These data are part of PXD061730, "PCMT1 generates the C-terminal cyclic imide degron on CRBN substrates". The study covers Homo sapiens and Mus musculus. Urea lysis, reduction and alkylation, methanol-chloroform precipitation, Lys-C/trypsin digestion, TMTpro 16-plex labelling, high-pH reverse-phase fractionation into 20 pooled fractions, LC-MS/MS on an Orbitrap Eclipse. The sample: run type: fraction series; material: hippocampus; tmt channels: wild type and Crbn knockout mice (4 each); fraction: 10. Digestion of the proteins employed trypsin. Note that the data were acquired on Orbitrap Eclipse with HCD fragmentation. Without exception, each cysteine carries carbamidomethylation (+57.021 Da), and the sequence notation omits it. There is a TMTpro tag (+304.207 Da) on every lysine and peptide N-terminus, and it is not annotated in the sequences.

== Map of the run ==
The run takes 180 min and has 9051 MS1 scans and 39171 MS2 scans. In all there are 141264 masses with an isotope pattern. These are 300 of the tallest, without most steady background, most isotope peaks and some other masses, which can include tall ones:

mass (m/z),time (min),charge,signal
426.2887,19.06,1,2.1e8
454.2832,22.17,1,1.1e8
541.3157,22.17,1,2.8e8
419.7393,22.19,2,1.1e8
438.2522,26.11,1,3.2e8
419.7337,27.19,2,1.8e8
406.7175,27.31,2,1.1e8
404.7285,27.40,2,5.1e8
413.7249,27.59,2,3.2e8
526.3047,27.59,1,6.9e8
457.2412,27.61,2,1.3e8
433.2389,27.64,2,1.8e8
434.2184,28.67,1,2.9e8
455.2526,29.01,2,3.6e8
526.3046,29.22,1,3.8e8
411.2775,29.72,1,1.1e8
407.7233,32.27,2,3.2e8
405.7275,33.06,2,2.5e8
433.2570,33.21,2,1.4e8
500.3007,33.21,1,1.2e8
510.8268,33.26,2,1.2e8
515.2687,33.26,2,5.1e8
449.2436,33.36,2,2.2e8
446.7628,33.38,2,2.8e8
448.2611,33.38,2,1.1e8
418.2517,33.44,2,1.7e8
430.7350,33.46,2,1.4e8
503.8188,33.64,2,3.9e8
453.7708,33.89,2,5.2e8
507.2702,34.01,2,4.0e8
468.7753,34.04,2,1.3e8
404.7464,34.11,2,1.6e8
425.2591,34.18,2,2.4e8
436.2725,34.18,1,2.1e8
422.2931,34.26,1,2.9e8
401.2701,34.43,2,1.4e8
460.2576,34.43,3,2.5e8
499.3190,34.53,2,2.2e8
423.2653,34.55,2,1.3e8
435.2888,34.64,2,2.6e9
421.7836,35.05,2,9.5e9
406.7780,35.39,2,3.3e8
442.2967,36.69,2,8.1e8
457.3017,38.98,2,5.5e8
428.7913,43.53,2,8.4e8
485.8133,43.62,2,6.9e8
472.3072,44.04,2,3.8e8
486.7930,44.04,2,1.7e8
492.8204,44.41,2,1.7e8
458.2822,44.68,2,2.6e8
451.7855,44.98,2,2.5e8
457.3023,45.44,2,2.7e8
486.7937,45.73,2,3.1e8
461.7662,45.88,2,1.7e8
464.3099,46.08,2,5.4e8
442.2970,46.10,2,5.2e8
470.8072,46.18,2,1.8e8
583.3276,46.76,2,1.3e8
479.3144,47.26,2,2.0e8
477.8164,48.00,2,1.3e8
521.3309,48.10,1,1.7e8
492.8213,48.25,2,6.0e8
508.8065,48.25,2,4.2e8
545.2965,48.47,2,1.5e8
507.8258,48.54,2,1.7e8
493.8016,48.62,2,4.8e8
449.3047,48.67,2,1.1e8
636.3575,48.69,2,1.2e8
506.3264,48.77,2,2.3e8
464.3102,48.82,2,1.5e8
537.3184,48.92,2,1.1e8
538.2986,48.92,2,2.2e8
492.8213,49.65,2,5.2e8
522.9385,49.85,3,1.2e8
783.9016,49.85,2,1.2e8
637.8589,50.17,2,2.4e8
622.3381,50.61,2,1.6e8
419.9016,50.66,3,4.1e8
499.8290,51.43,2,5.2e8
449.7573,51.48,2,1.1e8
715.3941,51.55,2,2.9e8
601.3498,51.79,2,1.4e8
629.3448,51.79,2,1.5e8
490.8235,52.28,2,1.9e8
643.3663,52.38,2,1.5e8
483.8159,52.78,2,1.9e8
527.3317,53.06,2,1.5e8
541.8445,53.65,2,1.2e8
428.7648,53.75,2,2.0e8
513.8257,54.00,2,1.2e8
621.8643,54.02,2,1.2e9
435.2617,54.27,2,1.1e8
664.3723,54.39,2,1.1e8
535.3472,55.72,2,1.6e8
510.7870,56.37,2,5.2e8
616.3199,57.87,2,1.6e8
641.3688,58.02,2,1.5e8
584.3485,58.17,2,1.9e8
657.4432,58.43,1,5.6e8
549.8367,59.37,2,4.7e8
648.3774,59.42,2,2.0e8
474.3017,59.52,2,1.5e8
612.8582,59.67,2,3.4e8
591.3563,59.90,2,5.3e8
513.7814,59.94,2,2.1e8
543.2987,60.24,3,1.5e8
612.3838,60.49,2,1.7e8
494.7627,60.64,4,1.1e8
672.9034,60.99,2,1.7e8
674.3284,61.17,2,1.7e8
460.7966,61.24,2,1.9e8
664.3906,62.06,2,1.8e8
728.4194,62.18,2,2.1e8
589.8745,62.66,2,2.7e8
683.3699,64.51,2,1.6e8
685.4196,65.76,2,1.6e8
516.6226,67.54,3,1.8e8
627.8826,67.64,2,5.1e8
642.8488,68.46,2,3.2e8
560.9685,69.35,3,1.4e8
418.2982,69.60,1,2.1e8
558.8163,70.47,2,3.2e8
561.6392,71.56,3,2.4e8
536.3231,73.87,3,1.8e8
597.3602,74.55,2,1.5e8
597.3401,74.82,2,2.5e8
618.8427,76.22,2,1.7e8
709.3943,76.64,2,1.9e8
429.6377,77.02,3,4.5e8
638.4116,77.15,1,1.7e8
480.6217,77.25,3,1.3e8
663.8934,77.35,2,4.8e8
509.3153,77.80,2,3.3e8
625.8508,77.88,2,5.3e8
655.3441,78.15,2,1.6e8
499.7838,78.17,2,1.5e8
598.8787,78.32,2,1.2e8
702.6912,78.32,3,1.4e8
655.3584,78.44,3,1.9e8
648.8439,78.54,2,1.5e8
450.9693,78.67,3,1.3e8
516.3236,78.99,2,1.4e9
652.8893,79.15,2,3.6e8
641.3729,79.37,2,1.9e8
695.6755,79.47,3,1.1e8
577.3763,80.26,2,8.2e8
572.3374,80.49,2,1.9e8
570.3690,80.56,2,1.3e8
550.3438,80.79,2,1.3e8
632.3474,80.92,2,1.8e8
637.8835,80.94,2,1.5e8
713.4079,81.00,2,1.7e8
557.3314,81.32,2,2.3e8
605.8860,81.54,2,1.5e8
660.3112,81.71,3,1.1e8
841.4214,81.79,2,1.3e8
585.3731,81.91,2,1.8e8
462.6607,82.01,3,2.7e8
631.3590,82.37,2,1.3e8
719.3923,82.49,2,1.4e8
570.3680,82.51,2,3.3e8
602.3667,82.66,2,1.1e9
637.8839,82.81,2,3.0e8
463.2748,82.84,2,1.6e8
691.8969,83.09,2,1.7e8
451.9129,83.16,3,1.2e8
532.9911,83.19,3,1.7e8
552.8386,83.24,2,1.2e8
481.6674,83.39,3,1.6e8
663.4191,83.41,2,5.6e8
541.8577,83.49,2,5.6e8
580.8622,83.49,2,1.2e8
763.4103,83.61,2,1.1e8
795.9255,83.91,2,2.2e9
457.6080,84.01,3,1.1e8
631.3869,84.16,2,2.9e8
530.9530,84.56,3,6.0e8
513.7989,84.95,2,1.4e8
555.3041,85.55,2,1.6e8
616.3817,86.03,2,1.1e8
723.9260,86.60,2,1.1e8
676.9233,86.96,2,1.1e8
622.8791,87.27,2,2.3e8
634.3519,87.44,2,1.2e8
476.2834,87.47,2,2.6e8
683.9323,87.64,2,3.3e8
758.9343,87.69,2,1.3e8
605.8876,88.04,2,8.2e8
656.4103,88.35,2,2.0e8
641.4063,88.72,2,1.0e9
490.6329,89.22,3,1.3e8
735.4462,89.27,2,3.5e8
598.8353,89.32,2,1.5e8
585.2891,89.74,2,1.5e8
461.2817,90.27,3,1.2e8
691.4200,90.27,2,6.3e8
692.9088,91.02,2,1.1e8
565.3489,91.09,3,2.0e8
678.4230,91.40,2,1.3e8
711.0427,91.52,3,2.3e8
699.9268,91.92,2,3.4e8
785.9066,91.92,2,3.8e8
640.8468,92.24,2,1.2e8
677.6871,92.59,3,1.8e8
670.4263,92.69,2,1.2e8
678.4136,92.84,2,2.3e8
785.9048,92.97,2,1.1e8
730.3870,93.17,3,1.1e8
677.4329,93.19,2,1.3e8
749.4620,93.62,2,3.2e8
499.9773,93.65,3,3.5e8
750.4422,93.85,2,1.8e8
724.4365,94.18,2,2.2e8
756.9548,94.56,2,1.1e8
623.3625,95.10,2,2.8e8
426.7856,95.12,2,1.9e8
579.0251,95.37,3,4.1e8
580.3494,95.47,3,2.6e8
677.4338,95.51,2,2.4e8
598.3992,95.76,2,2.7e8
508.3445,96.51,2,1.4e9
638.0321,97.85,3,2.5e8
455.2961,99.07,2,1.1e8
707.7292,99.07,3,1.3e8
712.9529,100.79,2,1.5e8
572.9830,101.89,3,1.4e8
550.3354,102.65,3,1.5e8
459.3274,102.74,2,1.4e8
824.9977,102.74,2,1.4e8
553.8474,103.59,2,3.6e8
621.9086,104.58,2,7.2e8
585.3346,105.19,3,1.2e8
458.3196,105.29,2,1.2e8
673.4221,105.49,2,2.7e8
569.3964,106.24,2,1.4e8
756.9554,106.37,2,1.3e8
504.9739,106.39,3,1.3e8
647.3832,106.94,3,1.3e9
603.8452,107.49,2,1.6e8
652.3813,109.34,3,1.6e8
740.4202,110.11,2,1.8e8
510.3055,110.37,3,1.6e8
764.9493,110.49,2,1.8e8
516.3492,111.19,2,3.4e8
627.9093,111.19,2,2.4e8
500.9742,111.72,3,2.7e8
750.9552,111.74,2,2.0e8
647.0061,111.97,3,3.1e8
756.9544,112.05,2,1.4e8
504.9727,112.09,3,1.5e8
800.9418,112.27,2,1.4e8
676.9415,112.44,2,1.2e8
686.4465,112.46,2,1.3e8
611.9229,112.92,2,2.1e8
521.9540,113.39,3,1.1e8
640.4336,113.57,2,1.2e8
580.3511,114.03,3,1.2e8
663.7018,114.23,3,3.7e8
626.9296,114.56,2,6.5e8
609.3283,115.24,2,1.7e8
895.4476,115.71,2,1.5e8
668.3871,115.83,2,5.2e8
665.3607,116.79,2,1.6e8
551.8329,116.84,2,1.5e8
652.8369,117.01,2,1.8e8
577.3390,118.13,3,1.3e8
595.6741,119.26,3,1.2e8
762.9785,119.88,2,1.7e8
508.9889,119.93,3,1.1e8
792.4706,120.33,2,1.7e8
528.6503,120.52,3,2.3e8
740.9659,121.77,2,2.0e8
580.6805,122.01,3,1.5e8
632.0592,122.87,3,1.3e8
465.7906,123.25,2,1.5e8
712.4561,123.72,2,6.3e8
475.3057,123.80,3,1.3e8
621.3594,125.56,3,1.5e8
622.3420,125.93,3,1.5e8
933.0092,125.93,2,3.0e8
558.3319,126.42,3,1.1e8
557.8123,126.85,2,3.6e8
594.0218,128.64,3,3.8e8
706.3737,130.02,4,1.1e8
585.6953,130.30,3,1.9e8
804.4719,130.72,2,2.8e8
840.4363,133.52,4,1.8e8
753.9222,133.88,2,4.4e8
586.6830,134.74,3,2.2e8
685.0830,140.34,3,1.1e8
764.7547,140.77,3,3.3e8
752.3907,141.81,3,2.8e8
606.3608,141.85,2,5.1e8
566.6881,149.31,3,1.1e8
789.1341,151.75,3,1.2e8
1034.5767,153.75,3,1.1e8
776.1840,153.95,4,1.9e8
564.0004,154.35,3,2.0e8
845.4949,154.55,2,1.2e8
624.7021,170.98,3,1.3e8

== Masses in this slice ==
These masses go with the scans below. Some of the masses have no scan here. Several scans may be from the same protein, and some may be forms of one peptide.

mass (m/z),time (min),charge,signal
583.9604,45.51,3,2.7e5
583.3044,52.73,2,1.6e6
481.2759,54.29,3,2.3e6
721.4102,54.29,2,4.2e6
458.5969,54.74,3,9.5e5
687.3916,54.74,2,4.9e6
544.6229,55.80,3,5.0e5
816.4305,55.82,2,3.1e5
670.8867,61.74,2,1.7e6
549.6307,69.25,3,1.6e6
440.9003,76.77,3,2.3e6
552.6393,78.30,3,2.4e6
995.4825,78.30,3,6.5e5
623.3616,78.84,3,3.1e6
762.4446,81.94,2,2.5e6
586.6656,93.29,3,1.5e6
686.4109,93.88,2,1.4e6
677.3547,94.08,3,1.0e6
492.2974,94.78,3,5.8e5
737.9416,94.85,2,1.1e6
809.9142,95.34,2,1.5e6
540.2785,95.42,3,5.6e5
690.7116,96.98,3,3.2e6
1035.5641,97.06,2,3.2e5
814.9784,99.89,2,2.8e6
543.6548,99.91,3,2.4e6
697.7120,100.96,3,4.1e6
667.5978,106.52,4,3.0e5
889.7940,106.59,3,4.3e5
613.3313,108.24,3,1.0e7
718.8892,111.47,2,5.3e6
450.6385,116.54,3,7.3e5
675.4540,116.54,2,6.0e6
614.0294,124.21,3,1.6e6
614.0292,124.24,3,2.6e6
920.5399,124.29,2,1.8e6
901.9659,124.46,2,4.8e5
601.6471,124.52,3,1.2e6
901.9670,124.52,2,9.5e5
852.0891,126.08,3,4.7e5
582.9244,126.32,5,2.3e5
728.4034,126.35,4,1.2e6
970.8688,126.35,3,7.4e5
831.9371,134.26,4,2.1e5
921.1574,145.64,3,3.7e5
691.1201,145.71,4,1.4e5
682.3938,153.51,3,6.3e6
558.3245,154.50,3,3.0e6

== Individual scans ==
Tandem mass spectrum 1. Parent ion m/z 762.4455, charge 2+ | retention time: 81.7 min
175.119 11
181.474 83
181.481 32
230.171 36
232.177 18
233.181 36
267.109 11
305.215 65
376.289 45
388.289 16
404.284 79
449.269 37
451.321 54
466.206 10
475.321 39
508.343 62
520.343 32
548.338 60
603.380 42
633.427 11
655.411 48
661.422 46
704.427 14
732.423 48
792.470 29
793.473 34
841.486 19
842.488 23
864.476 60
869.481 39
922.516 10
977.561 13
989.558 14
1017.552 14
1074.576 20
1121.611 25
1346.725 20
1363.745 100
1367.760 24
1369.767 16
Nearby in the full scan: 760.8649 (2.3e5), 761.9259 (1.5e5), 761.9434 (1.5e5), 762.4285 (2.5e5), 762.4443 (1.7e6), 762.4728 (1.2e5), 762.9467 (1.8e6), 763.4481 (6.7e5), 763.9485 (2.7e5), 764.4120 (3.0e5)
Labelled peaks: {"y1": 451.32, "y2": 508.34, "y3": 655.41, "y4": 792.47, "b1": 404.28, "b2": 475.32, "b3": 603.38, "b4": 732.42, "b5": 869.48, "a1": 376.29, "a4": 704.43, "a5": 841.49, "internal AQEH": 466.21, "intact tag": 305.22}
ID: VAQEHFGK [firm]
From: Serotransferrin (Tf, Q921I1) (or a close relative)

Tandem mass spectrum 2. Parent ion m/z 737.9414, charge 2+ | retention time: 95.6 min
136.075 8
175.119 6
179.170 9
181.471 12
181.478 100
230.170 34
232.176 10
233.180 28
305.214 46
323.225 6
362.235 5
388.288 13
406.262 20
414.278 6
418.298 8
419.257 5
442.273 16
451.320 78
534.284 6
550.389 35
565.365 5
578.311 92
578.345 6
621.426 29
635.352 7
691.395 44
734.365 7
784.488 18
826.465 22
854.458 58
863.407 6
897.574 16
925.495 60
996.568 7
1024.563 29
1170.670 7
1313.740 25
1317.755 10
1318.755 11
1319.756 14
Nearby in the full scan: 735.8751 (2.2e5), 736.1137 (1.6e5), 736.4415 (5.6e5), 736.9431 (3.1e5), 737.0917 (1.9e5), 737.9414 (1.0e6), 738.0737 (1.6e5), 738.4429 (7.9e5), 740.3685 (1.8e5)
Labelled peaks: {"y1": 451.32, "y2": 550.39, "y3": 621.43, "y4": 784.49, "y5": 897.57, "b1": 406.26, "b3": 578.31, "b4": 691.40, "b5": 854.46, "b6": 925.50, "b7": 1024.56, "a5": 826.47, "a7": 996.57, "imm Y": 136.08, "intact tag": 305.21}
ID: TGDLYAVK [firm]
From: Serine/threonine-protein kinase TBK1 (Tbk1, Q9WUN2) (or a close relative)

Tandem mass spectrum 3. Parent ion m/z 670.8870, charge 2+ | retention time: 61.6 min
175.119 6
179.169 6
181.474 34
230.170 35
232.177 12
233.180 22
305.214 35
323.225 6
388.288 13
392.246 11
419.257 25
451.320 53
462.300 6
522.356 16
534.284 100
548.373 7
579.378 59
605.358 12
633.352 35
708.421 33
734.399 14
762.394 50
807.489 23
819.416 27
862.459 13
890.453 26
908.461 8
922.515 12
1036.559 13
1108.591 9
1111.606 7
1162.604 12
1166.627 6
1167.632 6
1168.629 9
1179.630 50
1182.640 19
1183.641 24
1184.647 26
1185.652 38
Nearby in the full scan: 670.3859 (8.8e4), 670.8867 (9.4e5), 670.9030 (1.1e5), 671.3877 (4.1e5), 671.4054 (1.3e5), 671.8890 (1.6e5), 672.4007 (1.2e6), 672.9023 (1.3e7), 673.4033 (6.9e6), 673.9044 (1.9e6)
Labelled peaks: {"y1": 451.32, "y2": 522.36, "y3": 579.38, "y4": 708.42, "y5": 807.49, "y6": 922.52, "b1": 419.26, "b2": 534.28, "b3": 633.35, "b4": 762.39, "b5": 819.42, "b6": 890.45, "a3": 605.36, "a4": 734.40, "a6": 862.46, "intact tag": 305.21}
ID: NDVEGAK [firm]
From: Coiled-coil and C2 domain-containing protein 1A (Cc2d1a, Q8K1A6)

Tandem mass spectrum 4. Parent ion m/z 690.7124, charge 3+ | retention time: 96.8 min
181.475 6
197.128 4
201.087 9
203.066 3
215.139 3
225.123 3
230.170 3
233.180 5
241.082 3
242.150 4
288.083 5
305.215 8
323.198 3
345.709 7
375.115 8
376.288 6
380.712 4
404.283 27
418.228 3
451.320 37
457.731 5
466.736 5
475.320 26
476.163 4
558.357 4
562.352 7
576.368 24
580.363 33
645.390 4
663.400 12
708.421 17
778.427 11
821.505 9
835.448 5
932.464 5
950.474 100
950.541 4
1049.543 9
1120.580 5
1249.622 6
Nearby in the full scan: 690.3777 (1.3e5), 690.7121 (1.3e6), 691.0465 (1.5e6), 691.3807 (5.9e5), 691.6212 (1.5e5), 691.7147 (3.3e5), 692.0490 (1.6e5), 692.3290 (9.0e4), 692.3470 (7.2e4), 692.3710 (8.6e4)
Labelled peaks: {"y1": 451.32, "y2": 580.36, "y3": 708.42, "y4": 821.51, "y5": 950.54, "b1": 404.28, "b2": 475.32, "b3": 576.37, "b4": 663.40, "b5": 778.43, "b6": 835.45, "b7": 950.47, "b8": 1049.54, "b9": 1120.58, "b10": 1249.62, "y2-18": 562.35, "y3-18(2+)": 345.71, "b3-18": 558.36, "b4-18": 645.39, "b7-18": 932.46, "a1": 376.29, "internal AE": 201.09, "internal SD": 203.07, "internal LQ": 242.15, "internal DGD": 288.08, "internal SDGD": 375.12, "intact tag": 305.22}
ID: VATSDGDVAELQEK [firm]
From: Myosin phosphatase Rho-interacting protein (Mprip, Q5SWZ5)

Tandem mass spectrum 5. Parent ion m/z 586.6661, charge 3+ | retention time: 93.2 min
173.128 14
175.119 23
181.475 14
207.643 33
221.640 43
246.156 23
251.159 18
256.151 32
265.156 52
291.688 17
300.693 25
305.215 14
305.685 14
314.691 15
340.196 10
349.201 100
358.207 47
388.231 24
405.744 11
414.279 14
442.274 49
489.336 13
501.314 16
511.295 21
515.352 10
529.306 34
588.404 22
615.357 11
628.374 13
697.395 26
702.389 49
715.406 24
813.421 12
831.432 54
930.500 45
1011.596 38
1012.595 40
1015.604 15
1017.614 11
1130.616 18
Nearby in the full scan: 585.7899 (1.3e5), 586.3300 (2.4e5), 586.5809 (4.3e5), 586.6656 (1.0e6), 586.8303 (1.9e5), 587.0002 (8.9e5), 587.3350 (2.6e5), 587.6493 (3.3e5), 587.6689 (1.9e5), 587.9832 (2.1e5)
Labelled peaks: {"y1": 175.12, "y4": 388.23, "y5": 501.31, "y5(2+)": 251.16, "y6": 615.36, "y7": 702.39, "y8": 831.43, "y9": 930.50, "y11": 1130.62, "b1": 442.27, "b1(2+)": 221.64, "b2": 529.31, "b2(2+)": 265.16, "b3": 628.37, "b3(2+)": 314.69, "b4": 715.41, "b4(2+)": 358.21, "y8-18": 813.42, "b2-18": 511.30, "b2-18(2+)": 256.15, "b3-18(2+)": 305.69, "b4-18": 697.40, "b4-18(2+)": 349.20, "b5-18(2+)": 405.74, "a1": 414.28, "intact tag": 305.22}
ID: HSVSIVESNLGVGR [firm]
From: Rap guanine nucleotide exchange factor 2 (Rapgef2, Q8CHG7)

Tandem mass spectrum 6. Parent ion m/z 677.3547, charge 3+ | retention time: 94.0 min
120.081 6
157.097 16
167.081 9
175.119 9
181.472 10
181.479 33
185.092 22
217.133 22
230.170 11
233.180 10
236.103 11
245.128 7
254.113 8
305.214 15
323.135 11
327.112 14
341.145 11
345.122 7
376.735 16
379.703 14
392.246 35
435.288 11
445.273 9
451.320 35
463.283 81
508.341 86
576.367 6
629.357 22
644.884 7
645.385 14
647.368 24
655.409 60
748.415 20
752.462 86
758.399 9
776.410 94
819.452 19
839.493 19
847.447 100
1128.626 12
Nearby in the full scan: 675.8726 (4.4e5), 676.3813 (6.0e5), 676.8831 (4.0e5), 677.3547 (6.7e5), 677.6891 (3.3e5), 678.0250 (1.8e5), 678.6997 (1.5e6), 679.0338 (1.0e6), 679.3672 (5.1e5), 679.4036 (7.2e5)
Labelled peaks: {"y1": 451.32, "y2": 508.34, "y3": 655.41, "y4": 752.46, "y4(2+)": 376.74, "y5": 839.49, "b1": 392.25, "b2": 463.28, "b4": 647.37, "b5": 776.41, "b6": 847.45, "b2-18": 445.27, "b4-18": 629.36, "b5-18": 758.40, "a2": 435.29, "a5": 748.42, "a6": 819.45, "internal PS-28": 157.10, "internal PS-18": 167.08, "internal PS": 185.09, "internal PF-28": 217.13, "internal PF": 245.13, "internal PSC-18": 327.11, "internal PSC": 345.12, "imm F": 120.08, "intact tag": 305.21}
ID: SAPSEAPSCSPFGK [firm]
From: 55 kDa erythrocyte membrane protein (Mpp1, P70290)

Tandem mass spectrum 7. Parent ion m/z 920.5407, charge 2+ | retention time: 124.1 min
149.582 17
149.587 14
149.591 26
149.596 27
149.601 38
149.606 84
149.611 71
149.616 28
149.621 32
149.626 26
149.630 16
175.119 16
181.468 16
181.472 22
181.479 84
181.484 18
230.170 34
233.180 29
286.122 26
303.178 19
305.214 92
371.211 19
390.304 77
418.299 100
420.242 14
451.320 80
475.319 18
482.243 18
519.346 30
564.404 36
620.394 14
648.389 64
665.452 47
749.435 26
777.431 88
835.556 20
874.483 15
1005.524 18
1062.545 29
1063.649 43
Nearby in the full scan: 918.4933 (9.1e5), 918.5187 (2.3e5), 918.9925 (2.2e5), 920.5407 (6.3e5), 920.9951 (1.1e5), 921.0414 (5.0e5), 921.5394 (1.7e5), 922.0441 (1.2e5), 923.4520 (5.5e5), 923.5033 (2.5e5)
Labelled peaks: {"y1": 451.32, "y2": 564.40, "y3": 665.45, "y5": 835.56, "y7": 1063.65, "b1": 418.30, "b2": 519.35, "b3": 648.39, "b4": 777.43, "b5": 874.48, "b6": 1005.52, "b7": 1062.55, "a1": 390.30, "a3": 620.39, "a4": 749.44, "internal PMG": 286.12, "intact tag": 305.21}
ID: ITEEPMGITLK [firm]
From: 55 kDa erythrocyte membrane protein (Mpp1, P70290)

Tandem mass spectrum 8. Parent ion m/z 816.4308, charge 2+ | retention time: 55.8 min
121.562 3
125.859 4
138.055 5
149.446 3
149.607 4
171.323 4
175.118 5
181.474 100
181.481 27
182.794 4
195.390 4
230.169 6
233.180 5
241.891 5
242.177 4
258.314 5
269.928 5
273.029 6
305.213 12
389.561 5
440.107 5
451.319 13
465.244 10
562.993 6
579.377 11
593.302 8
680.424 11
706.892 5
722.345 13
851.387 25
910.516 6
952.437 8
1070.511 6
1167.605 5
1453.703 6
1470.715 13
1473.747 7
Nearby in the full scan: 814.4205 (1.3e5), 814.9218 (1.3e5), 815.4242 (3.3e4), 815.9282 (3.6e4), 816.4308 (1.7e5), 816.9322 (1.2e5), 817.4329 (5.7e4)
Labelled peaks: {"y1": 451.32, "y2": 579.38, "y3": 680.42, "y5": 910.52, "y7": 1167.61, "b1": 465.24, "b2": 593.30, "b3": 722.35, "b4": 851.39, "b5": 952.44, "intact tag": 305.21}
ID: CQEETTQK [firm]
From: Disabled homolog 2-interacting protein (Dab2ip, Q3UHC7)

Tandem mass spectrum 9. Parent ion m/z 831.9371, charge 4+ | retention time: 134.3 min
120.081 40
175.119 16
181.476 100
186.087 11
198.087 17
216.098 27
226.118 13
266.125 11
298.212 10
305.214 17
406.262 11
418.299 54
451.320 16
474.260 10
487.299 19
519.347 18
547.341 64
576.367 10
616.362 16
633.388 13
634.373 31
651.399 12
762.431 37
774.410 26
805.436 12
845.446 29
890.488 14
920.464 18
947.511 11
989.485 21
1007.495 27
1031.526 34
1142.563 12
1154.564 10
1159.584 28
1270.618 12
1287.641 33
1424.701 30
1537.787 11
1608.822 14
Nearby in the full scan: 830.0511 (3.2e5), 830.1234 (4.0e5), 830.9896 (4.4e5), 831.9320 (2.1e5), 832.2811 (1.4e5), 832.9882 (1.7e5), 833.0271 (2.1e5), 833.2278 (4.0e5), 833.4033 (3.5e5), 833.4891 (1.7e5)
Labelled peaks: {"y1": 175.12, "y4": 487.30, "y7": 774.41, "y8": 845.45, "y9": 1031.53, "y10": 1159.58, "y11": 1287.64, "y12": 1424.70, "y13": 1537.79, "y14": 1608.82, "b1": 418.30, "b2": 547.34, "b3": 634.37, "b4": 762.43, "b5": 890.49, "b6": 947.51, "y10-17": 1142.56, "y11-17": 1270.62, "b3-18": 616.36, "a2": 519.35, "internal QG": 186.09, "internal SQ-18": 198.09, "internal SQ": 216.10, "internal HQ": 266.13, "internal ALL": 298.21, "intact tag": 305.21}
ID: LESQQGQSQEALLALHQQWAGTEAQLR [firm]
From: Myosin phosphatase Rho-interacting protein (Mprip, Q5SWZ5)

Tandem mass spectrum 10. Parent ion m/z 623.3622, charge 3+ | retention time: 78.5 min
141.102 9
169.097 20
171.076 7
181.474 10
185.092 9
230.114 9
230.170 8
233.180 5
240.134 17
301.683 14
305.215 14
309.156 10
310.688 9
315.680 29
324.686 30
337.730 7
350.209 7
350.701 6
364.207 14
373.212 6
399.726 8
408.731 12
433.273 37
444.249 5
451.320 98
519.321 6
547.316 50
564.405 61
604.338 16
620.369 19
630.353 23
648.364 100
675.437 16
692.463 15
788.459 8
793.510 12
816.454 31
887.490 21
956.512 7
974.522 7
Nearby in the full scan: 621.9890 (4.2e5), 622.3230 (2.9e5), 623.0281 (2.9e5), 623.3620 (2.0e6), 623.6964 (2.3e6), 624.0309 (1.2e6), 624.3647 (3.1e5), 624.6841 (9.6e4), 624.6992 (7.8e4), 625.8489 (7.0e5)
Labelled peaks: {"y1": 451.32, "y2": 564.41, "y3": 692.46, "y4": 793.51, "b1": 433.27, "b2": 547.32, "b3": 648.36, "b5": 816.45, "b6": 887.49, "b7": 974.52, "y3-17": 675.44, "b3-18": 630.35, "b7-18": 956.51, "a2": 519.32, "a3": 620.37, "a5": 788.46, "internal PA-28": 141.10, "internal PA": 169.10, "internal TQ": 230.11, "internal PAA": 240.13, "internal TTQL": 444.25, "intact tag": 305.22}
ID: QNTPAASTTQLK [firm]
From: Coiled-coil and C2 domain-containing protein 1A (Cc2d1a, Q8K1A6)

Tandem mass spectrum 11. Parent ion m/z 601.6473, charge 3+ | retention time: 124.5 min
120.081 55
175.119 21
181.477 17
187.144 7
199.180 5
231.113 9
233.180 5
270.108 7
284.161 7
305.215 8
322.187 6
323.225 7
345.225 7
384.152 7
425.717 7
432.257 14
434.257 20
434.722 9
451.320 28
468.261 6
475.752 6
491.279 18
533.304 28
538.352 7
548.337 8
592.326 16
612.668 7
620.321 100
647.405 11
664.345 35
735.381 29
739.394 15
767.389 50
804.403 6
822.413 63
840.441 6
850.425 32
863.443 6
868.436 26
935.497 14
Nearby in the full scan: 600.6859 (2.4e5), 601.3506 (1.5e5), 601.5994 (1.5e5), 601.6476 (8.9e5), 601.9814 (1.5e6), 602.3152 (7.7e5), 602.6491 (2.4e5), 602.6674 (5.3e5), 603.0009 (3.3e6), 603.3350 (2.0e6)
Labelled peaks: {"y1": 175.12, "y3": 345.23, "y4": 432.26, "y5": 533.30, "y6": 664.35, "y7": 735.38, "y8": 822.41, "y9": 935.50, "b1": 434.26, "b2": 491.28, "b3": 620.32, "b4": 767.39, "b5": 868.44, "y8-18": 804.40, "b5-18": 850.43, "a3": 592.33, "a4": 739.39, "a5": 840.44, "imm F": 120.08, "intact tag": 305.22}
ID: EGEFTLSAMTSGIR [firm]
From: Myosin phosphatase Rho-interacting protein (Mprip, Q5SWZ5)

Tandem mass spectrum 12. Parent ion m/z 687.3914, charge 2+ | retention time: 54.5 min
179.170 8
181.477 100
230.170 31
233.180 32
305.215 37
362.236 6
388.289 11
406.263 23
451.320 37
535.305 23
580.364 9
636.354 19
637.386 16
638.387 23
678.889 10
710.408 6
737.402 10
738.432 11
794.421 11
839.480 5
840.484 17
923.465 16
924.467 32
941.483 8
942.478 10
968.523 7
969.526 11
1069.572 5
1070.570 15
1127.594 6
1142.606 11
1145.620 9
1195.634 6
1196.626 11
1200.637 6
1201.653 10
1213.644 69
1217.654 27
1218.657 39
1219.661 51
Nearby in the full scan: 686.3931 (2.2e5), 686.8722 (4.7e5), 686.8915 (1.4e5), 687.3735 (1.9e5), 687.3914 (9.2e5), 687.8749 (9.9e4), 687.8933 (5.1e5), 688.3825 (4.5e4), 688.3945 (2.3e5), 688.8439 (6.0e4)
Labelled peaks: {"y1": 451.32, "y2": 580.36, "y3": 637.39, "y4": 738.43, "y5": 839.48, "y6": 968.52, "b1": 406.26, "b2": 535.31, "b3": 636.35, "b4": 737.40, "b5": 794.42, "b6": 923.47, "intact tag": 305.22}
ID: TETTGEK [firm]
From: Guanylate cyclase soluble subunit beta-1 (Gucy1b1, O54865)

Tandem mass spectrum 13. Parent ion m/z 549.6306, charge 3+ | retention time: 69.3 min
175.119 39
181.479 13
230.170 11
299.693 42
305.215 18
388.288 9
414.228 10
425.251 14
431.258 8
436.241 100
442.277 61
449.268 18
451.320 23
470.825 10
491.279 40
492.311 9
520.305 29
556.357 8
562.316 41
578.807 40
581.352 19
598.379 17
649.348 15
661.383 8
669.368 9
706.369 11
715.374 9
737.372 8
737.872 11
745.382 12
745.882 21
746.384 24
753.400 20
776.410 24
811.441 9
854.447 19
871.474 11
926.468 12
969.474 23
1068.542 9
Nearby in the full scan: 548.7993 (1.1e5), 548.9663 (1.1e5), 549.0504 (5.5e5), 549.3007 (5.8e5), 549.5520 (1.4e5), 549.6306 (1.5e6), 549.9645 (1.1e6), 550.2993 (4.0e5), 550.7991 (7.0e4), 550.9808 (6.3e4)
Labelled peaks: {"y1": 175.12, "y4": 442.28, "y5": 598.38, "y5(2+)": 299.69, "y8": 871.47, "y8(2+)": 436.24, "y11(2+)": 578.81, "b2": 491.28, "b3": 562.32, "b4": 661.38, "b5": 776.41, "y4-17": 425.25, "y5-17": 581.35, "y7-17": 753.40, "y8-17": 854.45, "y9-17": 969.47, "y10-17": 1068.54, "intact tag": 305.22}
ID: ADAVDTGDRPGLR [firm]
From: 3',5'-cyclic-AMP phosphodiesterase 4A (Pde4a, O89084)

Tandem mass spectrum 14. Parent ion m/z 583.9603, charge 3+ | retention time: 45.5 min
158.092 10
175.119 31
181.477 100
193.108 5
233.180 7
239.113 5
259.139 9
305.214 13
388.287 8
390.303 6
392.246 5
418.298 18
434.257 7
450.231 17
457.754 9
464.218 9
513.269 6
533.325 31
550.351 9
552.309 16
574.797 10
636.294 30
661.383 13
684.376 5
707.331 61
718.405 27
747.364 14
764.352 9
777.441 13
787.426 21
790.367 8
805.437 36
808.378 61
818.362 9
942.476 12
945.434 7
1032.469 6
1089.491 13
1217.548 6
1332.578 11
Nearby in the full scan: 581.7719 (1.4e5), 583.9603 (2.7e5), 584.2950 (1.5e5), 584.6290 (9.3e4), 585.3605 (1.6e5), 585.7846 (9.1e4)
Labelled peaks: {"y1": 175.12, "y4": 450.23, "y6": 636.29, "y7": 707.33, "y8": 808.38, "y9": 945.43, "y10": 1032.47, "y11": 1089.49, "y12": 1217.55, "y13": 1332.58, "b1": 418.30, "b2": 533.33, "b3": 661.38, "b4": 718.41, "b5": 805.44, "y1-17": 158.09, "y2-17": 259.14, "y8-18": 790.37, "y9-18(2+)": 464.22, "b5-18": 787.43, "b7-18(2+)": 513.27, "a1": 390.30, "a5": 777.44, "internal HT": 239.11, "intact tag": 305.21}
ID: IDQGSHTAGESSTR [firm]
From: Tyrosyl-DNA phosphodiesterase 1 (Tdp1, Q8BJ37)

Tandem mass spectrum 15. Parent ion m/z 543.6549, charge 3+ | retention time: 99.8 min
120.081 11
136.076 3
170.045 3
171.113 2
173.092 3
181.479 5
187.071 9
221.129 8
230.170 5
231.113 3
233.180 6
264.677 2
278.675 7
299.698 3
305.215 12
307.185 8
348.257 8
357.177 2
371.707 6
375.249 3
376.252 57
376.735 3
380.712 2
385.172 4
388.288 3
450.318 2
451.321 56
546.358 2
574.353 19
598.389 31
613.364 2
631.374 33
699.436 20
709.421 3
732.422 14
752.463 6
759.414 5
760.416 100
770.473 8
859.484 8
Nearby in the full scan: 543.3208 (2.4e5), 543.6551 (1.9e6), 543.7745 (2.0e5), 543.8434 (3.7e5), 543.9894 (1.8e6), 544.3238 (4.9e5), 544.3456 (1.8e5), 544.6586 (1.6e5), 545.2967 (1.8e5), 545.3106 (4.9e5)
Labelled peaks: {"y1": 451.32, "y2": 598.39, "y2(2+)": 299.70, "y3": 699.44, "y4": 770.47, "b1": 376.25, "b3": 574.35, "b4": 631.37, "b5": 760.42, "b6": 859.48, "y4-18": 752.46, "y4-18(2+)": 376.74, "b4-18": 613.36, "a1": 348.26, "a3": 546.36, "a5": 732.42, "internal VA": 171.11, "internal AT": 173.09, "internal GE": 187.07, "internal GEVA": 357.18, "internal PTGE": 385.17, "imm F": 120.08, "intact tag": 305.22}
ID: APTGEVATFK [firm]
From: Disco-interacting protein 2 homolog A (Dip2a, Q8BWT5)

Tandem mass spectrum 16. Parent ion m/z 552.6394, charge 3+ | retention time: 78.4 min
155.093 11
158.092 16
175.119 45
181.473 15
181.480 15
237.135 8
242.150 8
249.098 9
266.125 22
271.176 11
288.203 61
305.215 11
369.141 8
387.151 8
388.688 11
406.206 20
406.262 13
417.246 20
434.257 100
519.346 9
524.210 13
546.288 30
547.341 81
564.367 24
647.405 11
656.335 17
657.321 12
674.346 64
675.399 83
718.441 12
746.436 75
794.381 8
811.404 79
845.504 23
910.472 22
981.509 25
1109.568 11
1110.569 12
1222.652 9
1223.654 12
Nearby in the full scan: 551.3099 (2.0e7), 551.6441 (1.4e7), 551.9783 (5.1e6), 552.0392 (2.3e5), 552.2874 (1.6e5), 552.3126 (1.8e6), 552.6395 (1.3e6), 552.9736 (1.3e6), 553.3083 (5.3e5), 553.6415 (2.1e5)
Labelled peaks: {"y1": 175.12, "y2": 288.20, "y3": 417.25, "y4": 546.29, "y5": 674.35, "y6": 811.40, "y6(2+)": 406.21, "y7": 910.47, "y8": 981.51, "y9": 1109.57, "y10": 1222.65, "b1": 434.26, "b2": 547.34, "b3": 675.40, "b4": 746.44, "b5": 845.50, "y1-17": 158.09, "y2-17": 271.18, "y5-18": 656.34, "y5-17": 657.32, "y6-17": 794.38, "a1": 406.26, "a2": 519.35, "a3": 647.41, "a4": 718.44, "internal VH": 237.14, "internal LQ": 242.15, "internal HQ": 266.13, "internal QEE-18": 369.14, "internal QEE": 387.15, "internal HQEE": 524.21, "intact tag": 305.22, "y9+i": 1110.57, "y10+i": 1223.65}
ID: ELQAVHQEELR [firm]
From: Myosin phosphatase Rho-interacting protein (Mprip, Q5SWZ5)

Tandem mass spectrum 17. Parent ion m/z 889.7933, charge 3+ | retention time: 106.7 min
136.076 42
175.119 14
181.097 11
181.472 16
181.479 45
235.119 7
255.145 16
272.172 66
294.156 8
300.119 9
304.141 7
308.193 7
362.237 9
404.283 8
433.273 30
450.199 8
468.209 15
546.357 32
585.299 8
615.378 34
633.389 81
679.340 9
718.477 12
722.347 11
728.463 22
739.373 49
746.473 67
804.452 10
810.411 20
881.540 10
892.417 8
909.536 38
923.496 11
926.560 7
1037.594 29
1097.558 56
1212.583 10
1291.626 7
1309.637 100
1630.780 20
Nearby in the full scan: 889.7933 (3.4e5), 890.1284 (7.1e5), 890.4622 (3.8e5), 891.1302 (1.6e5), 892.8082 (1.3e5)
Labelled peaks: {"y1": 175.12, "y2": 272.17, "y5": 585.30, "y7": 739.37, "y8": 810.41, "y9": 923.50, "y11": 1097.56, "y12": 1212.58, "y13": 1309.64, "y16": 1630.78, "b1": 362.24, "b2": 433.27, "b3": 546.36, "b4": 633.39, "b5": 746.47, "b6": 909.54, "b7": 1037.59, "y2-17": 255.15, "y7-17": 722.35, "y13-18": 1291.63, "b4-18": 615.38, "b5-18": 728.46, "a5": 718.48, "a6": 881.54, "internal HP": 235.12, "internal PDS": 300.12, "internal PGPSE": 468.21, "imm Y": 136.08}
ID: GALSLYQPSHPDSSLAPGPSEPR [firm]
From: Myosin phosphatase Rho-interacting protein (Mprip, Q5SWZ5)

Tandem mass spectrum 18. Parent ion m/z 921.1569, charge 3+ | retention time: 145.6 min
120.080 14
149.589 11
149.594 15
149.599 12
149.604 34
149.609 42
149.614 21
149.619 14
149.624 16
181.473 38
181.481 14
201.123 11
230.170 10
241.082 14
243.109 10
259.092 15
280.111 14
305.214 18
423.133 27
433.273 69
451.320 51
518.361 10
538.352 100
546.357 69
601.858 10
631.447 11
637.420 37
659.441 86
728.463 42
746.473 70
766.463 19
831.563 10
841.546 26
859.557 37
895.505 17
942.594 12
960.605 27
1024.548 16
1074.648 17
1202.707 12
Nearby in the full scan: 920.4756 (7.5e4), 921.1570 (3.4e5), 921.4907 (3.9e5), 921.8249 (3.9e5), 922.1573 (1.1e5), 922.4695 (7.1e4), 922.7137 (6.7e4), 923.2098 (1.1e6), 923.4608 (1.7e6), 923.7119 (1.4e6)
Labelled peaks: {"y1": 451.32, "y2": 538.35, "y3": 637.42, "y4": 766.46, "y5": 895.51, "y6": 1024.55, "b1": 433.27, "b2": 546.36, "b3": 659.44, "b4": 746.47, "b5": 859.56, "b6": 960.61, "b7": 1074.65, "b8": 1202.71, "b4-18": 728.46, "b5-18": 841.55, "b6-18": 942.59, "a2": 518.36, "a3": 631.45, "a5": 831.56, "internal LS": 201.12, "internal EE-18": 241.08, "internal NQ": 243.11, "internal EE": 259.09, "internal CFD": 423.13, "imm F": 120.08, "intact tag": 305.21}
ID: QLLSLTNQCFDIEEEVSK [firm]
From: Serine/threonine-protein kinase TBK1 (Tbk1, Q9WUN2)

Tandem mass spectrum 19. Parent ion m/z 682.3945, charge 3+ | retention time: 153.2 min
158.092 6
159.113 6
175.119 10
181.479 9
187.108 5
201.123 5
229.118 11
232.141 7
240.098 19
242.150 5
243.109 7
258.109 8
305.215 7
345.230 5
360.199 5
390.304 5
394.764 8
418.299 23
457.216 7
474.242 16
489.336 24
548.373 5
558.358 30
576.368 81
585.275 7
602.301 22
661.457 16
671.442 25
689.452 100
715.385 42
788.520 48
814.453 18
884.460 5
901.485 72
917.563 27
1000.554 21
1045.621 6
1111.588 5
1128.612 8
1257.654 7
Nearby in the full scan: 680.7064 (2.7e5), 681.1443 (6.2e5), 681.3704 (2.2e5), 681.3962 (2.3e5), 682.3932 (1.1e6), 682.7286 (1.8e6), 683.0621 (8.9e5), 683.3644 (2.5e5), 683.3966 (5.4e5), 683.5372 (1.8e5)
Labelled peaks: {"y1": 175.12, "y2": 232.14, "y3": 360.20, "y4": 474.24, "y5": 602.30, "y6": 715.39, "y7": 814.45, "y8": 901.49, "y9": 1000.55, "y10": 1128.61, "y11": 1257.65, "b1": 418.30, "b2": 489.34, "b3": 576.37, "b4": 689.45, "b5": 788.52, "b6": 917.56, "b7": 1045.62, "y1-17": 158.09, "y4-17": 457.22, "y5-17": 585.28, "y8-17": 884.46, "y10-17": 1111.59, "b3-18": 558.36, "b4-18": 671.44, "a1": 390.30, "a3": 548.37, "a4": 661.46, "internal VS-28": 159.11, "internal VS": 187.11, "internal SI": 201.12, "internal VE": 229.12, "internal EQ-18": 240.10, "internal LQ": 242.15, "internal QN": 243.11, "internal EQ": 258.11, "intact tag": 305.22}
ID: LASIVEQVSVLQNQGR [firm]
From: Delta-1-pyrroline-5-carboxylate synthase (Aldh18a1, Q9Z110)

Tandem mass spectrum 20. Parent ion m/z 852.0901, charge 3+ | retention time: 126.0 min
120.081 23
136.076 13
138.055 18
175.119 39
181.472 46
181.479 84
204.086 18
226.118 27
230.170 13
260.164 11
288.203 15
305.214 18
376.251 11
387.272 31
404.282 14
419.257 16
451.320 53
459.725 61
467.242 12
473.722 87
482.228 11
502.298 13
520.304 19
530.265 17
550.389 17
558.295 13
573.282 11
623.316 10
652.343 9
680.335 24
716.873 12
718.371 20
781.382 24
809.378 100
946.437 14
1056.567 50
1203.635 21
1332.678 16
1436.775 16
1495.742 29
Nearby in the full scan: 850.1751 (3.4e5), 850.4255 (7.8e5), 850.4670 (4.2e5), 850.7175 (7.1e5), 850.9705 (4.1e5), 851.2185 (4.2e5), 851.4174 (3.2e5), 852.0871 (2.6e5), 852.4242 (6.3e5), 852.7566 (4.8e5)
Labelled peaks: {"y1": 175.12, "y2": 288.20, "y3": 387.27, "y4": 502.30, "y6": 718.37, "y9": 1056.57, "y10": 1203.64, "y11": 1332.68, "y12": 1495.74, "b1": 419.26, "b2": 520.30, "b3": 680.34, "b4": 809.38, "b5": 946.44, "b5(2+)": 473.72, "b6(2+)": 530.27, "a3": 652.34, "a4": 781.38, "internal PQ": 226.12, "imm F": 120.08, "imm Y": 136.08, "intact tag": 305.21}
ID: NTCEHIYEFPQLSEDVIR [firm]
From: Protein unc-119 homolog B (Unc119b, Q8C4B4)

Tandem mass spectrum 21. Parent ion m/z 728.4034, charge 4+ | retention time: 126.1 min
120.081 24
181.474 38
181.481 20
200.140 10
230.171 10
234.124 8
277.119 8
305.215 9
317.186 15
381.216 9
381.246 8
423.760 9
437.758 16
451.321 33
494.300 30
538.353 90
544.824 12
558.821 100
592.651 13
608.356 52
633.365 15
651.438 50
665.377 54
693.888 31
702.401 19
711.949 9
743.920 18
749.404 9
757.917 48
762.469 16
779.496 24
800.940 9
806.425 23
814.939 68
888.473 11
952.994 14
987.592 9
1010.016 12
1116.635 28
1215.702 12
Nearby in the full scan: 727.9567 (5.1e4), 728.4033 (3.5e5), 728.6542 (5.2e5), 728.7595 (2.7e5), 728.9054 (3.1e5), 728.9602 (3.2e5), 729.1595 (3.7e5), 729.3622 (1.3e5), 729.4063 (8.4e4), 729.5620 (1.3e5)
Labelled peaks: {"y1": 451.32, "y2": 538.35, "y3": 651.44, "y4": 779.50, "b3": 633.37, "b3(2+)": 317.19, "b4(2+)": 381.22, "b5(2+)": 437.76, "b6": 987.59, "b6(2+)": 494.30, "b7": 1116.64, "b7(2+)": 558.82, "b8": 1215.70, "b8(2+)": 608.36, "b9(2+)": 665.38, "b10(2+)": 693.89, "b11(2+)": 757.92, "b12(2+)": 814.94, "b13(2+)": 888.47, "b14(2+)": 952.99, "b15(2+)": 1010.02, "y4-17": 762.47, "y4-18(2+)": 381.25, "b11-17(2+)": 749.40, "b12-17(2+)": 806.43, "internal FE": 277.12, "imm F": 120.08, "intact tag": 305.22}
ID: RGDQILEVNGQNFENIQLSK [firm]
From: Rap guanine nucleotide exchange factor 2 (Rapgef2, Q8CHG7)

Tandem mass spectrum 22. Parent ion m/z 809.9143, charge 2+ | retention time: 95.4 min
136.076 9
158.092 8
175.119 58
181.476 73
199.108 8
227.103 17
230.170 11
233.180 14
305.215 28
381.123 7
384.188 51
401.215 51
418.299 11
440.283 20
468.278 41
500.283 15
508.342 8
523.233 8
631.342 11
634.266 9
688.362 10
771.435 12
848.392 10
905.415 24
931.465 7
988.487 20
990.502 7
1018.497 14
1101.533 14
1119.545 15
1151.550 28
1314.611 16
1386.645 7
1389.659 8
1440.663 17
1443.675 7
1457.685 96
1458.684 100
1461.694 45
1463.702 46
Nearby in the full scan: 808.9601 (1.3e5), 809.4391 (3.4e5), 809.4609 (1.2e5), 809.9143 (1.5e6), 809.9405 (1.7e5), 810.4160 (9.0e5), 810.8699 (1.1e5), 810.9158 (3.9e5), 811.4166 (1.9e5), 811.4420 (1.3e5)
Labelled peaks: {"y1": 175.12, "y3": 401.22, "y4": 500.28, "y7": 771.44, "y8": 931.47, "y9": 988.49, "y10": 1151.55, "b1": 468.28, "b2": 631.34, "b3": 688.36, "b4": 848.39, "b5": 905.42, "b6": 1018.50, "b7": 1119.55, "y1-17": 158.09, "y3-17": 384.19, "b7-18": 1101.53, "a1": 440.28, "a6": 990.50, "internal PE-28": 199.11, "internal PE": 227.10, "internal YGC": 381.12, "imm Y": 136.08, "intact tag": 305.22}
ID: YYGCGLTVPER [firm]
From: Arsenite methyltransferase (As3mt, Q91WU5)

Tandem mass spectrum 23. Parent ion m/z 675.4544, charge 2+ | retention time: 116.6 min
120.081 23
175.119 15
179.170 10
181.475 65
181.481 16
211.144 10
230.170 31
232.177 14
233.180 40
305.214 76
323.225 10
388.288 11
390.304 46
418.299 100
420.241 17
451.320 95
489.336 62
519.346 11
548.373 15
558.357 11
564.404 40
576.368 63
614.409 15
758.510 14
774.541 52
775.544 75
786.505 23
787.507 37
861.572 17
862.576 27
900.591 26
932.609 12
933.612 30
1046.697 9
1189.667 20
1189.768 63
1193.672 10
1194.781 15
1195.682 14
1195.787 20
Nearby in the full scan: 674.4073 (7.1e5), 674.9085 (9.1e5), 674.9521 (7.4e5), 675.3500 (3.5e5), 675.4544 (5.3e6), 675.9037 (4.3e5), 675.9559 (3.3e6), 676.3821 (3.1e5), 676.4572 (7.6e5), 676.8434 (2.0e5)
Labelled peaks: {"y1": 451.32, "y2": 564.40, "y4": 774.54, "y5": 861.57, "y6": 932.61, "b1": 418.30, "b2": 489.34, "b3": 576.37, "b5": 786.51, "b3-18": 558.36, "a1": 390.30, "a3": 548.37, "a5": 758.51, "internal PL": 211.14, "intact tag": 305.21}
ID: LASPLLK [good]
From: Delta-1-pyrroline-5-carboxylate synthase (Aldh18a1, Q9Z110)

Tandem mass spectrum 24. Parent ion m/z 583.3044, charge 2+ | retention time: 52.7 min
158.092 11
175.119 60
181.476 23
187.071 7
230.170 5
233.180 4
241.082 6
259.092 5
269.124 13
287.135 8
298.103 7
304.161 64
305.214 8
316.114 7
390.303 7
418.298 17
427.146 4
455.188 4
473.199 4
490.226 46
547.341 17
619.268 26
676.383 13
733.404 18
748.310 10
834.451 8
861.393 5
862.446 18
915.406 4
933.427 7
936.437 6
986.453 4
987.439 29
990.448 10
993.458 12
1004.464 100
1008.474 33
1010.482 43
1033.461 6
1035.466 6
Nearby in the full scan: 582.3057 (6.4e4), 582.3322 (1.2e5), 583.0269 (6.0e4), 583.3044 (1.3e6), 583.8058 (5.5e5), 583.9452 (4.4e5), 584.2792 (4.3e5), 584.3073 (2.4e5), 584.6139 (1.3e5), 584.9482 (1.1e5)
Labelled peaks: {"y1": 175.12, "y2": 304.16, "y4": 490.23, "y5": 619.27, "y6": 748.31, "b1": 418.30, "b2": 547.34, "b3": 676.38, "b4": 733.40, "b5": 862.45, "y1-17": 158.09, "y2-17": 287.14, "y4-17": 473.20, "a1": 390.30, "a5": 834.45, "internal EG": 187.07, "internal EE-18": 241.08, "internal EE": 259.09, "internal EEG-18": 298.10, "internal EEG": 316.11, "intact tag": 305.21}
ID: LEEGEER [firm]
From: Disabled homolog 2-interacting protein (Dab2ip, Q3UHC7)

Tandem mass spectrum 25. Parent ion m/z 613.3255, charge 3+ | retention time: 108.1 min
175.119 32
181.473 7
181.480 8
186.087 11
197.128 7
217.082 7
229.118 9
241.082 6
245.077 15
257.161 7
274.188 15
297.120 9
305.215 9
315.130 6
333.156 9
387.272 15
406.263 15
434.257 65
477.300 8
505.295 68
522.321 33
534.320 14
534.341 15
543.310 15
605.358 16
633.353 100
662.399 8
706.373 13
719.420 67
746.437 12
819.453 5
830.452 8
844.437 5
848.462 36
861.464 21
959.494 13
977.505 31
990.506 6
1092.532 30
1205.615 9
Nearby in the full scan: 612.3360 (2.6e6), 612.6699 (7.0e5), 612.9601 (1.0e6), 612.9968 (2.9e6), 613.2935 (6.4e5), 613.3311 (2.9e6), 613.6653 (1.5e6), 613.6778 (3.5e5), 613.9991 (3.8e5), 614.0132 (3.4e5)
Labelled peaks: {"y1": 175.12, "y2": 274.19, "y3": 387.27, "y4": 534.34, "y5": 662.40, "y6": 719.42, "y7": 848.46, "y8": 977.51, "y9": 1092.53, "y10": 1205.62, "b1": 434.26, "b2": 505.30, "b3": 633.35, "b4": 746.44, "b5": 861.46, "b6": 990.51, "y2-17": 257.16, "y7-18": 830.45, "y8-18": 959.49, "b5-17": 844.44, "a1": 406.26, "a2": 477.30, "a3": 605.36, "internal GQ": 186.09, "internal DE-28": 217.08, "internal LD": 229.12, "internal DE": 245.08, "internal EGQ-18": 297.12, "internal EGQ": 315.13, "internal GQF": 333.16, "intact tag": 305.22}
ID: EAQLDEEGQFLVR [firm]
From: Guanylate cyclase soluble subunit beta-1 (Gucy1b1, O54865)

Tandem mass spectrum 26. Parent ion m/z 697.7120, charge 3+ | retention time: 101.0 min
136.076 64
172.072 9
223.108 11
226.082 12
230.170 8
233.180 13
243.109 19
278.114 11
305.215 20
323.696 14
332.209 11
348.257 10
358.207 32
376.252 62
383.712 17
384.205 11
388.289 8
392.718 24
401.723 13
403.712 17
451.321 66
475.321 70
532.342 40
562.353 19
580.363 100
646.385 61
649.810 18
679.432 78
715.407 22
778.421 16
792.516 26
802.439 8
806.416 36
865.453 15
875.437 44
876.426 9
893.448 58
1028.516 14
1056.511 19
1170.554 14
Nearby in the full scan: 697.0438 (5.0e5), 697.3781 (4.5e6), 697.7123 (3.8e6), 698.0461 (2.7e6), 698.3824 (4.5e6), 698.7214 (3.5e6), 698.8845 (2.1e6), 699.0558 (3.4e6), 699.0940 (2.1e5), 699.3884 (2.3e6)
Labelled peaks: {"y1": 451.32, "y2": 580.36, "y3": 679.43, "y4": 792.52, "b1": 376.25, "b2": 475.32, "b3": 532.34, "b4": 646.39, "b5": 806.42, "b6": 893.45, "b7": 1056.51, "b8": 1170.55, "y2-18": 562.35, "b6-18": 875.44, "b6-17": 876.43, "a1": 348.26, "a5": 778.42, "a6": 865.45, "a7": 1028.52, "internal GN": 172.07, "internal NQ": 243.11, "internal YN": 278.11, "imm Y": 136.08, "intact tag": 305.22}
ID: AVGNCSYNQLVEK selected as M+1 [firm]
From: Ubiquitin carboxyl-terminal hydrolase MINDY-2 (Mindy2, Q6PDI6)

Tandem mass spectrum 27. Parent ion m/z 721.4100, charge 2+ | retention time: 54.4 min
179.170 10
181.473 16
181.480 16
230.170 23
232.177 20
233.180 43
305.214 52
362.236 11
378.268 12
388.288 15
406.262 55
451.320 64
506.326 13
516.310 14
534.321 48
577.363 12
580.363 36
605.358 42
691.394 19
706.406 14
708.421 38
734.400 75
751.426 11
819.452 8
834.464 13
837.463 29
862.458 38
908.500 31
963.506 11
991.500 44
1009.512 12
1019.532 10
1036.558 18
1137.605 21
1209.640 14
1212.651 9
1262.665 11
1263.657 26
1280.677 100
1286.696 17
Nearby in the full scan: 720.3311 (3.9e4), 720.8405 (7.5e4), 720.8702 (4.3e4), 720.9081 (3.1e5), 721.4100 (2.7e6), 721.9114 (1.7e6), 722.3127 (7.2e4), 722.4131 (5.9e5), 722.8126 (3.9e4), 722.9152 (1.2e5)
Labelled peaks: {"y1": 451.32, "y2": 580.36, "y3": 708.42, "y4": 837.46, "y5": 908.50, "y6": 1036.56, "b1": 406.26, "b2": 534.32, "b3": 605.36, "b4": 734.40, "b5": 862.46, "b6": 991.50, "y3-17": 691.39, "y4-18": 819.45, "y6-17": 1019.53, "b2-18": 516.31, "a1": 378.27, "a2": 506.33, "a3": 577.36, "a4": 706.41, "a5": 834.46, "a6": 963.51, "intact tag": 305.21}
ID: TQAEQEK [firm]
From: Myosin phosphatase Rho-interacting protein (Mprip, Q5SWZ5)

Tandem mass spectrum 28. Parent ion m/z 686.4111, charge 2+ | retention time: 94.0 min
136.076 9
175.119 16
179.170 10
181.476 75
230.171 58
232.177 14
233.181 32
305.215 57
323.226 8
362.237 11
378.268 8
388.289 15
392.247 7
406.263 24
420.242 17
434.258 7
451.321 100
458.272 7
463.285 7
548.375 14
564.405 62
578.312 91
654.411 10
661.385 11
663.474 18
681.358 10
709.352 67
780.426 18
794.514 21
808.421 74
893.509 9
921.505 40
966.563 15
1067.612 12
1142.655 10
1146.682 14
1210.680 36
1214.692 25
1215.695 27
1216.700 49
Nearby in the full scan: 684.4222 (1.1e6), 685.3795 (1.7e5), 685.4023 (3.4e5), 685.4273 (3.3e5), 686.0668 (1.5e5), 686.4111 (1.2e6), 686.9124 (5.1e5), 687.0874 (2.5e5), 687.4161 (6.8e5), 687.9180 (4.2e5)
Labelled peaks: {"y1": 451.32, "y2": 564.41, "y3": 663.47, "y4": 794.51, "y6": 966.56, "b1": 406.26, "b2": 463.29, "b3": 578.31, "b4": 709.35, "b5": 808.42, "b6": 921.51, "a1": 378.27, "a4": 681.36, "a5": 780.43, "a6": 893.51, "intact tag": 305.22}
ID: TGDMVLK [firm]
From: Vascular cell adhesion protein 1 (Vcam1, P29533)

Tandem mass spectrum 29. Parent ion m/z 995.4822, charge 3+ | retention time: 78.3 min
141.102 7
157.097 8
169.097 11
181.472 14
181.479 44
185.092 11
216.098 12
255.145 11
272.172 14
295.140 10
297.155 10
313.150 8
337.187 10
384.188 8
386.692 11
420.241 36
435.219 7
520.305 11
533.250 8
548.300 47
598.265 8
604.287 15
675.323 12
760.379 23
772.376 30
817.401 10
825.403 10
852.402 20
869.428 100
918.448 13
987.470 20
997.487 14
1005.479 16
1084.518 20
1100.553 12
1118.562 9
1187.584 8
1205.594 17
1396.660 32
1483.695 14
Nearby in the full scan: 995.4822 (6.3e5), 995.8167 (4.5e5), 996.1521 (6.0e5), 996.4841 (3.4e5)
Labelled peaks: {"y2": 272.17, "y4": 533.25, "y5": 604.29, "y6": 675.32, "y7": 772.38, "y7(2+)": 386.69, "y8": 869.43, "y8(2+)": 435.22, "y9": 997.49, "y10": 1084.52, "y13": 1396.66, "y14": 1483.70, "b1": 420.24, "b2": 548.30, "b4": 760.38, "b5": 817.40, "b6": 918.45, "b7": 1005.48, "b8": 1118.56, "b9": 1205.59, "y2-17": 255.15, "y8-17": 852.40, "b7-18": 987.47, "b8-18": 1100.55, "b9-18": 1187.58, "a2": 520.31, "internal PA-28": 141.10, "internal SP-28": 157.10, "internal PA": 169.10, "internal SP": 185.09, "internal QS": 216.10, "internal QSP-18": 295.14, "internal PAQ": 297.16, "internal QSP": 313.15, "internal PPAA": 337.19, "internal SPAQ": 384.19, "internal PPAACT": 598.27}
ID: DQPDGTSLSPAQSPSQSQPPAACTPR [firm]
From: Myosin phosphatase Rho-interacting protein (Mprip, Q5SWZ5)

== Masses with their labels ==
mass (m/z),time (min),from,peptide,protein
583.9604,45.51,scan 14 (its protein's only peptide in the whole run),IDQGSHTAGESSTR,Tdp1 (rests on one peptide)
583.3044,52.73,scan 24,LEEGEER,Dab2ip
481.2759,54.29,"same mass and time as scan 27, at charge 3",TQAEQEK,Mprip
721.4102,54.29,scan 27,TQAEQEK,Mprip
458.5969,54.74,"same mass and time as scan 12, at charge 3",TETTGEK,Gucy1b1
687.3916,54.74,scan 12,TETTGEK,Gucy1b1
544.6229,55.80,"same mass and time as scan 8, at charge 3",CQEETTQK,Dab2ip
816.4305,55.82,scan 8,CQEETTQK,Dab2ip
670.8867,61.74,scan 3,NDVEGAK,Cc2d1a
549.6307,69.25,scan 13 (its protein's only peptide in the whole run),ADAVDTGDRPGLR,Pde4a (rests on one peptide)
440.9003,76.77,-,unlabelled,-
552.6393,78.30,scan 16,ELQAVHQEELR,Mprip
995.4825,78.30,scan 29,DQPDGTSLSPAQSPSQSQPPAACTPR,Mprip
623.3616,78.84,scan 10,QNTPAASTTQLK,Cc2d1a
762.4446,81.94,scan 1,VAQEHFGK,Tf (or a close relative)
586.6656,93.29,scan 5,HSVSIVESNLGVGR,Rapgef2
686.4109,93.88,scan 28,TGDMVLK,Vcam1
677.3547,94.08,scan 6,SAPSEAPSCSPFGK,Mpp1
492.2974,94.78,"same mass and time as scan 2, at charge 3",TGDLYAVK,Tbk1 (or a close relative)
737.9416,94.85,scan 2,TGDLYAVK,Tbk1 (or a close relative)
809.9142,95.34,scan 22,YYGCGLTVPER,As3mt
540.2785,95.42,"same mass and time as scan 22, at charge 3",YYGCGLTVPER,As3mt
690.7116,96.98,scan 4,VATSDGDVAELQEK,Mprip
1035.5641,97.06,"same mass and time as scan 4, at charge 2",VATSDGDVAELQEK,Mprip
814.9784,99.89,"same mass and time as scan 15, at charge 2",APTGEVATFK,Dip2a
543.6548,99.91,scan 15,APTGEVATFK,Dip2a
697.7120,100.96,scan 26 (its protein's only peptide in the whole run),AVGNCSYNQLVEK selected as M+1,Mindy2 (rests on one peptide)
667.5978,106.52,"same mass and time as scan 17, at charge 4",GALSLYQPSHPDSSLAPGPSEPR,Mprip
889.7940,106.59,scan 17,GALSLYQPSHPDSSLAPGPSEPR,Mprip
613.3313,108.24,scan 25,EAQLDEEGQFLVR,Gucy1b1
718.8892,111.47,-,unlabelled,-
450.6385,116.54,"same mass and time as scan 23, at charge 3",LASPLLK,Aldh18a1
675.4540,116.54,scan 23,LASPLLK,Aldh18a1
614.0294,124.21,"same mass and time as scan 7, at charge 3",ITEEPMGITLK,Mpp1
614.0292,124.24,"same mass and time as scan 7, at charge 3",ITEEPMGITLK,Mpp1
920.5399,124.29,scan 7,ITEEPMGITLK,Mpp1
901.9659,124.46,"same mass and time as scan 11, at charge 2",EGEFTLSAMTSGIR,Mprip
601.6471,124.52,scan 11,EGEFTLSAMTSGIR,Mprip
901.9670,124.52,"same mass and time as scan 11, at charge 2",EGEFTLSAMTSGIR,Mprip
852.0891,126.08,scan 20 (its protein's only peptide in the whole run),NTCEHIYEFPQLSEDVIR,Unc119b (rests on one peptide)
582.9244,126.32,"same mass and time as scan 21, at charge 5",RGDQILEVNGQNFENIQLSK,Rapgef2
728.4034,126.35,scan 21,RGDQILEVNGQNFENIQLSK,Rapgef2
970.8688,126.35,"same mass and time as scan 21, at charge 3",RGDQILEVNGQNFENIQLSK,Rapgef2
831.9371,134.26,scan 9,LESQQGQSQEALLALHQQWAGTEAQLR,Mprip
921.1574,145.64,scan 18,QLLSLTNQCFDIEEEVSK,Tbk1
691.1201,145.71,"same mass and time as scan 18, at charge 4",QLLSLTNQCFDIEEEVSK,Tbk1
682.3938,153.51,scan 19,LASIVEQVSVLQNQGR,Aldh18a1
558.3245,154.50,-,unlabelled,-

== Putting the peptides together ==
- Scans 2 and 18: 2 peptides of Serine/threonine-protein kinase TBK1 (Tbk1, Q9WUN2). These scans cover residues 31-38 and 629-646 of its 729 residues. 1 of the peptides could also come from a close relative.
- Scans 3 and 10: 2 peptides of Coiled-coil and C2 domain-containing protein 1A (Cc2d1a, Q8K1A6). These scans cover residues 446-457 and 508-514 of its 943 residues.
- Scans 4, 9, 11, 16, 17, 27 and 29: 7 peptides of Myosin phosphatase Rho-interacting protein (Mprip, Q5SWZ5). These scans cover residues 213-238, 421-434, 966-979, 1244-1270, 1370-1376, 1851-1861 and 1873-1895 of its 2269 residues.
- Scans 5 and 21: 2 peptides of Rap guanine nucleotide exchange factor 2 (Rapgef2, Q8CHG7). These scans cover residues 429-448 and 1174-1187 of its 1496 residues.
- Scans 6 and 7: 2 peptides of 55 kDa erythrocyte membrane protein (Mpp1, P70290). These scans cover residues 77-87 and 234-247 of its 466 residues.
- Scans 8 and 24: 2 peptides of Disabled homolog 2-interacting protein (Dab2ip, Q3UHC7). These scans cover residues 1065-1072 and 1081-1087 of its 1189 residues.
- Scans 12 and 25: 2 peptides of Guanylate cyclase soluble subunit beta-1 (Gucy1b1, O54865). These scans cover residues 28-40 and 553-559 of its 620 residues.
- Scans 19 and 23: 2 peptides of Delta-1-pyrroline-5-carboxylate synthase (Aldh18a1, Q9Z110). These scans cover residues 95-110 and 418-424 of its 795 residues.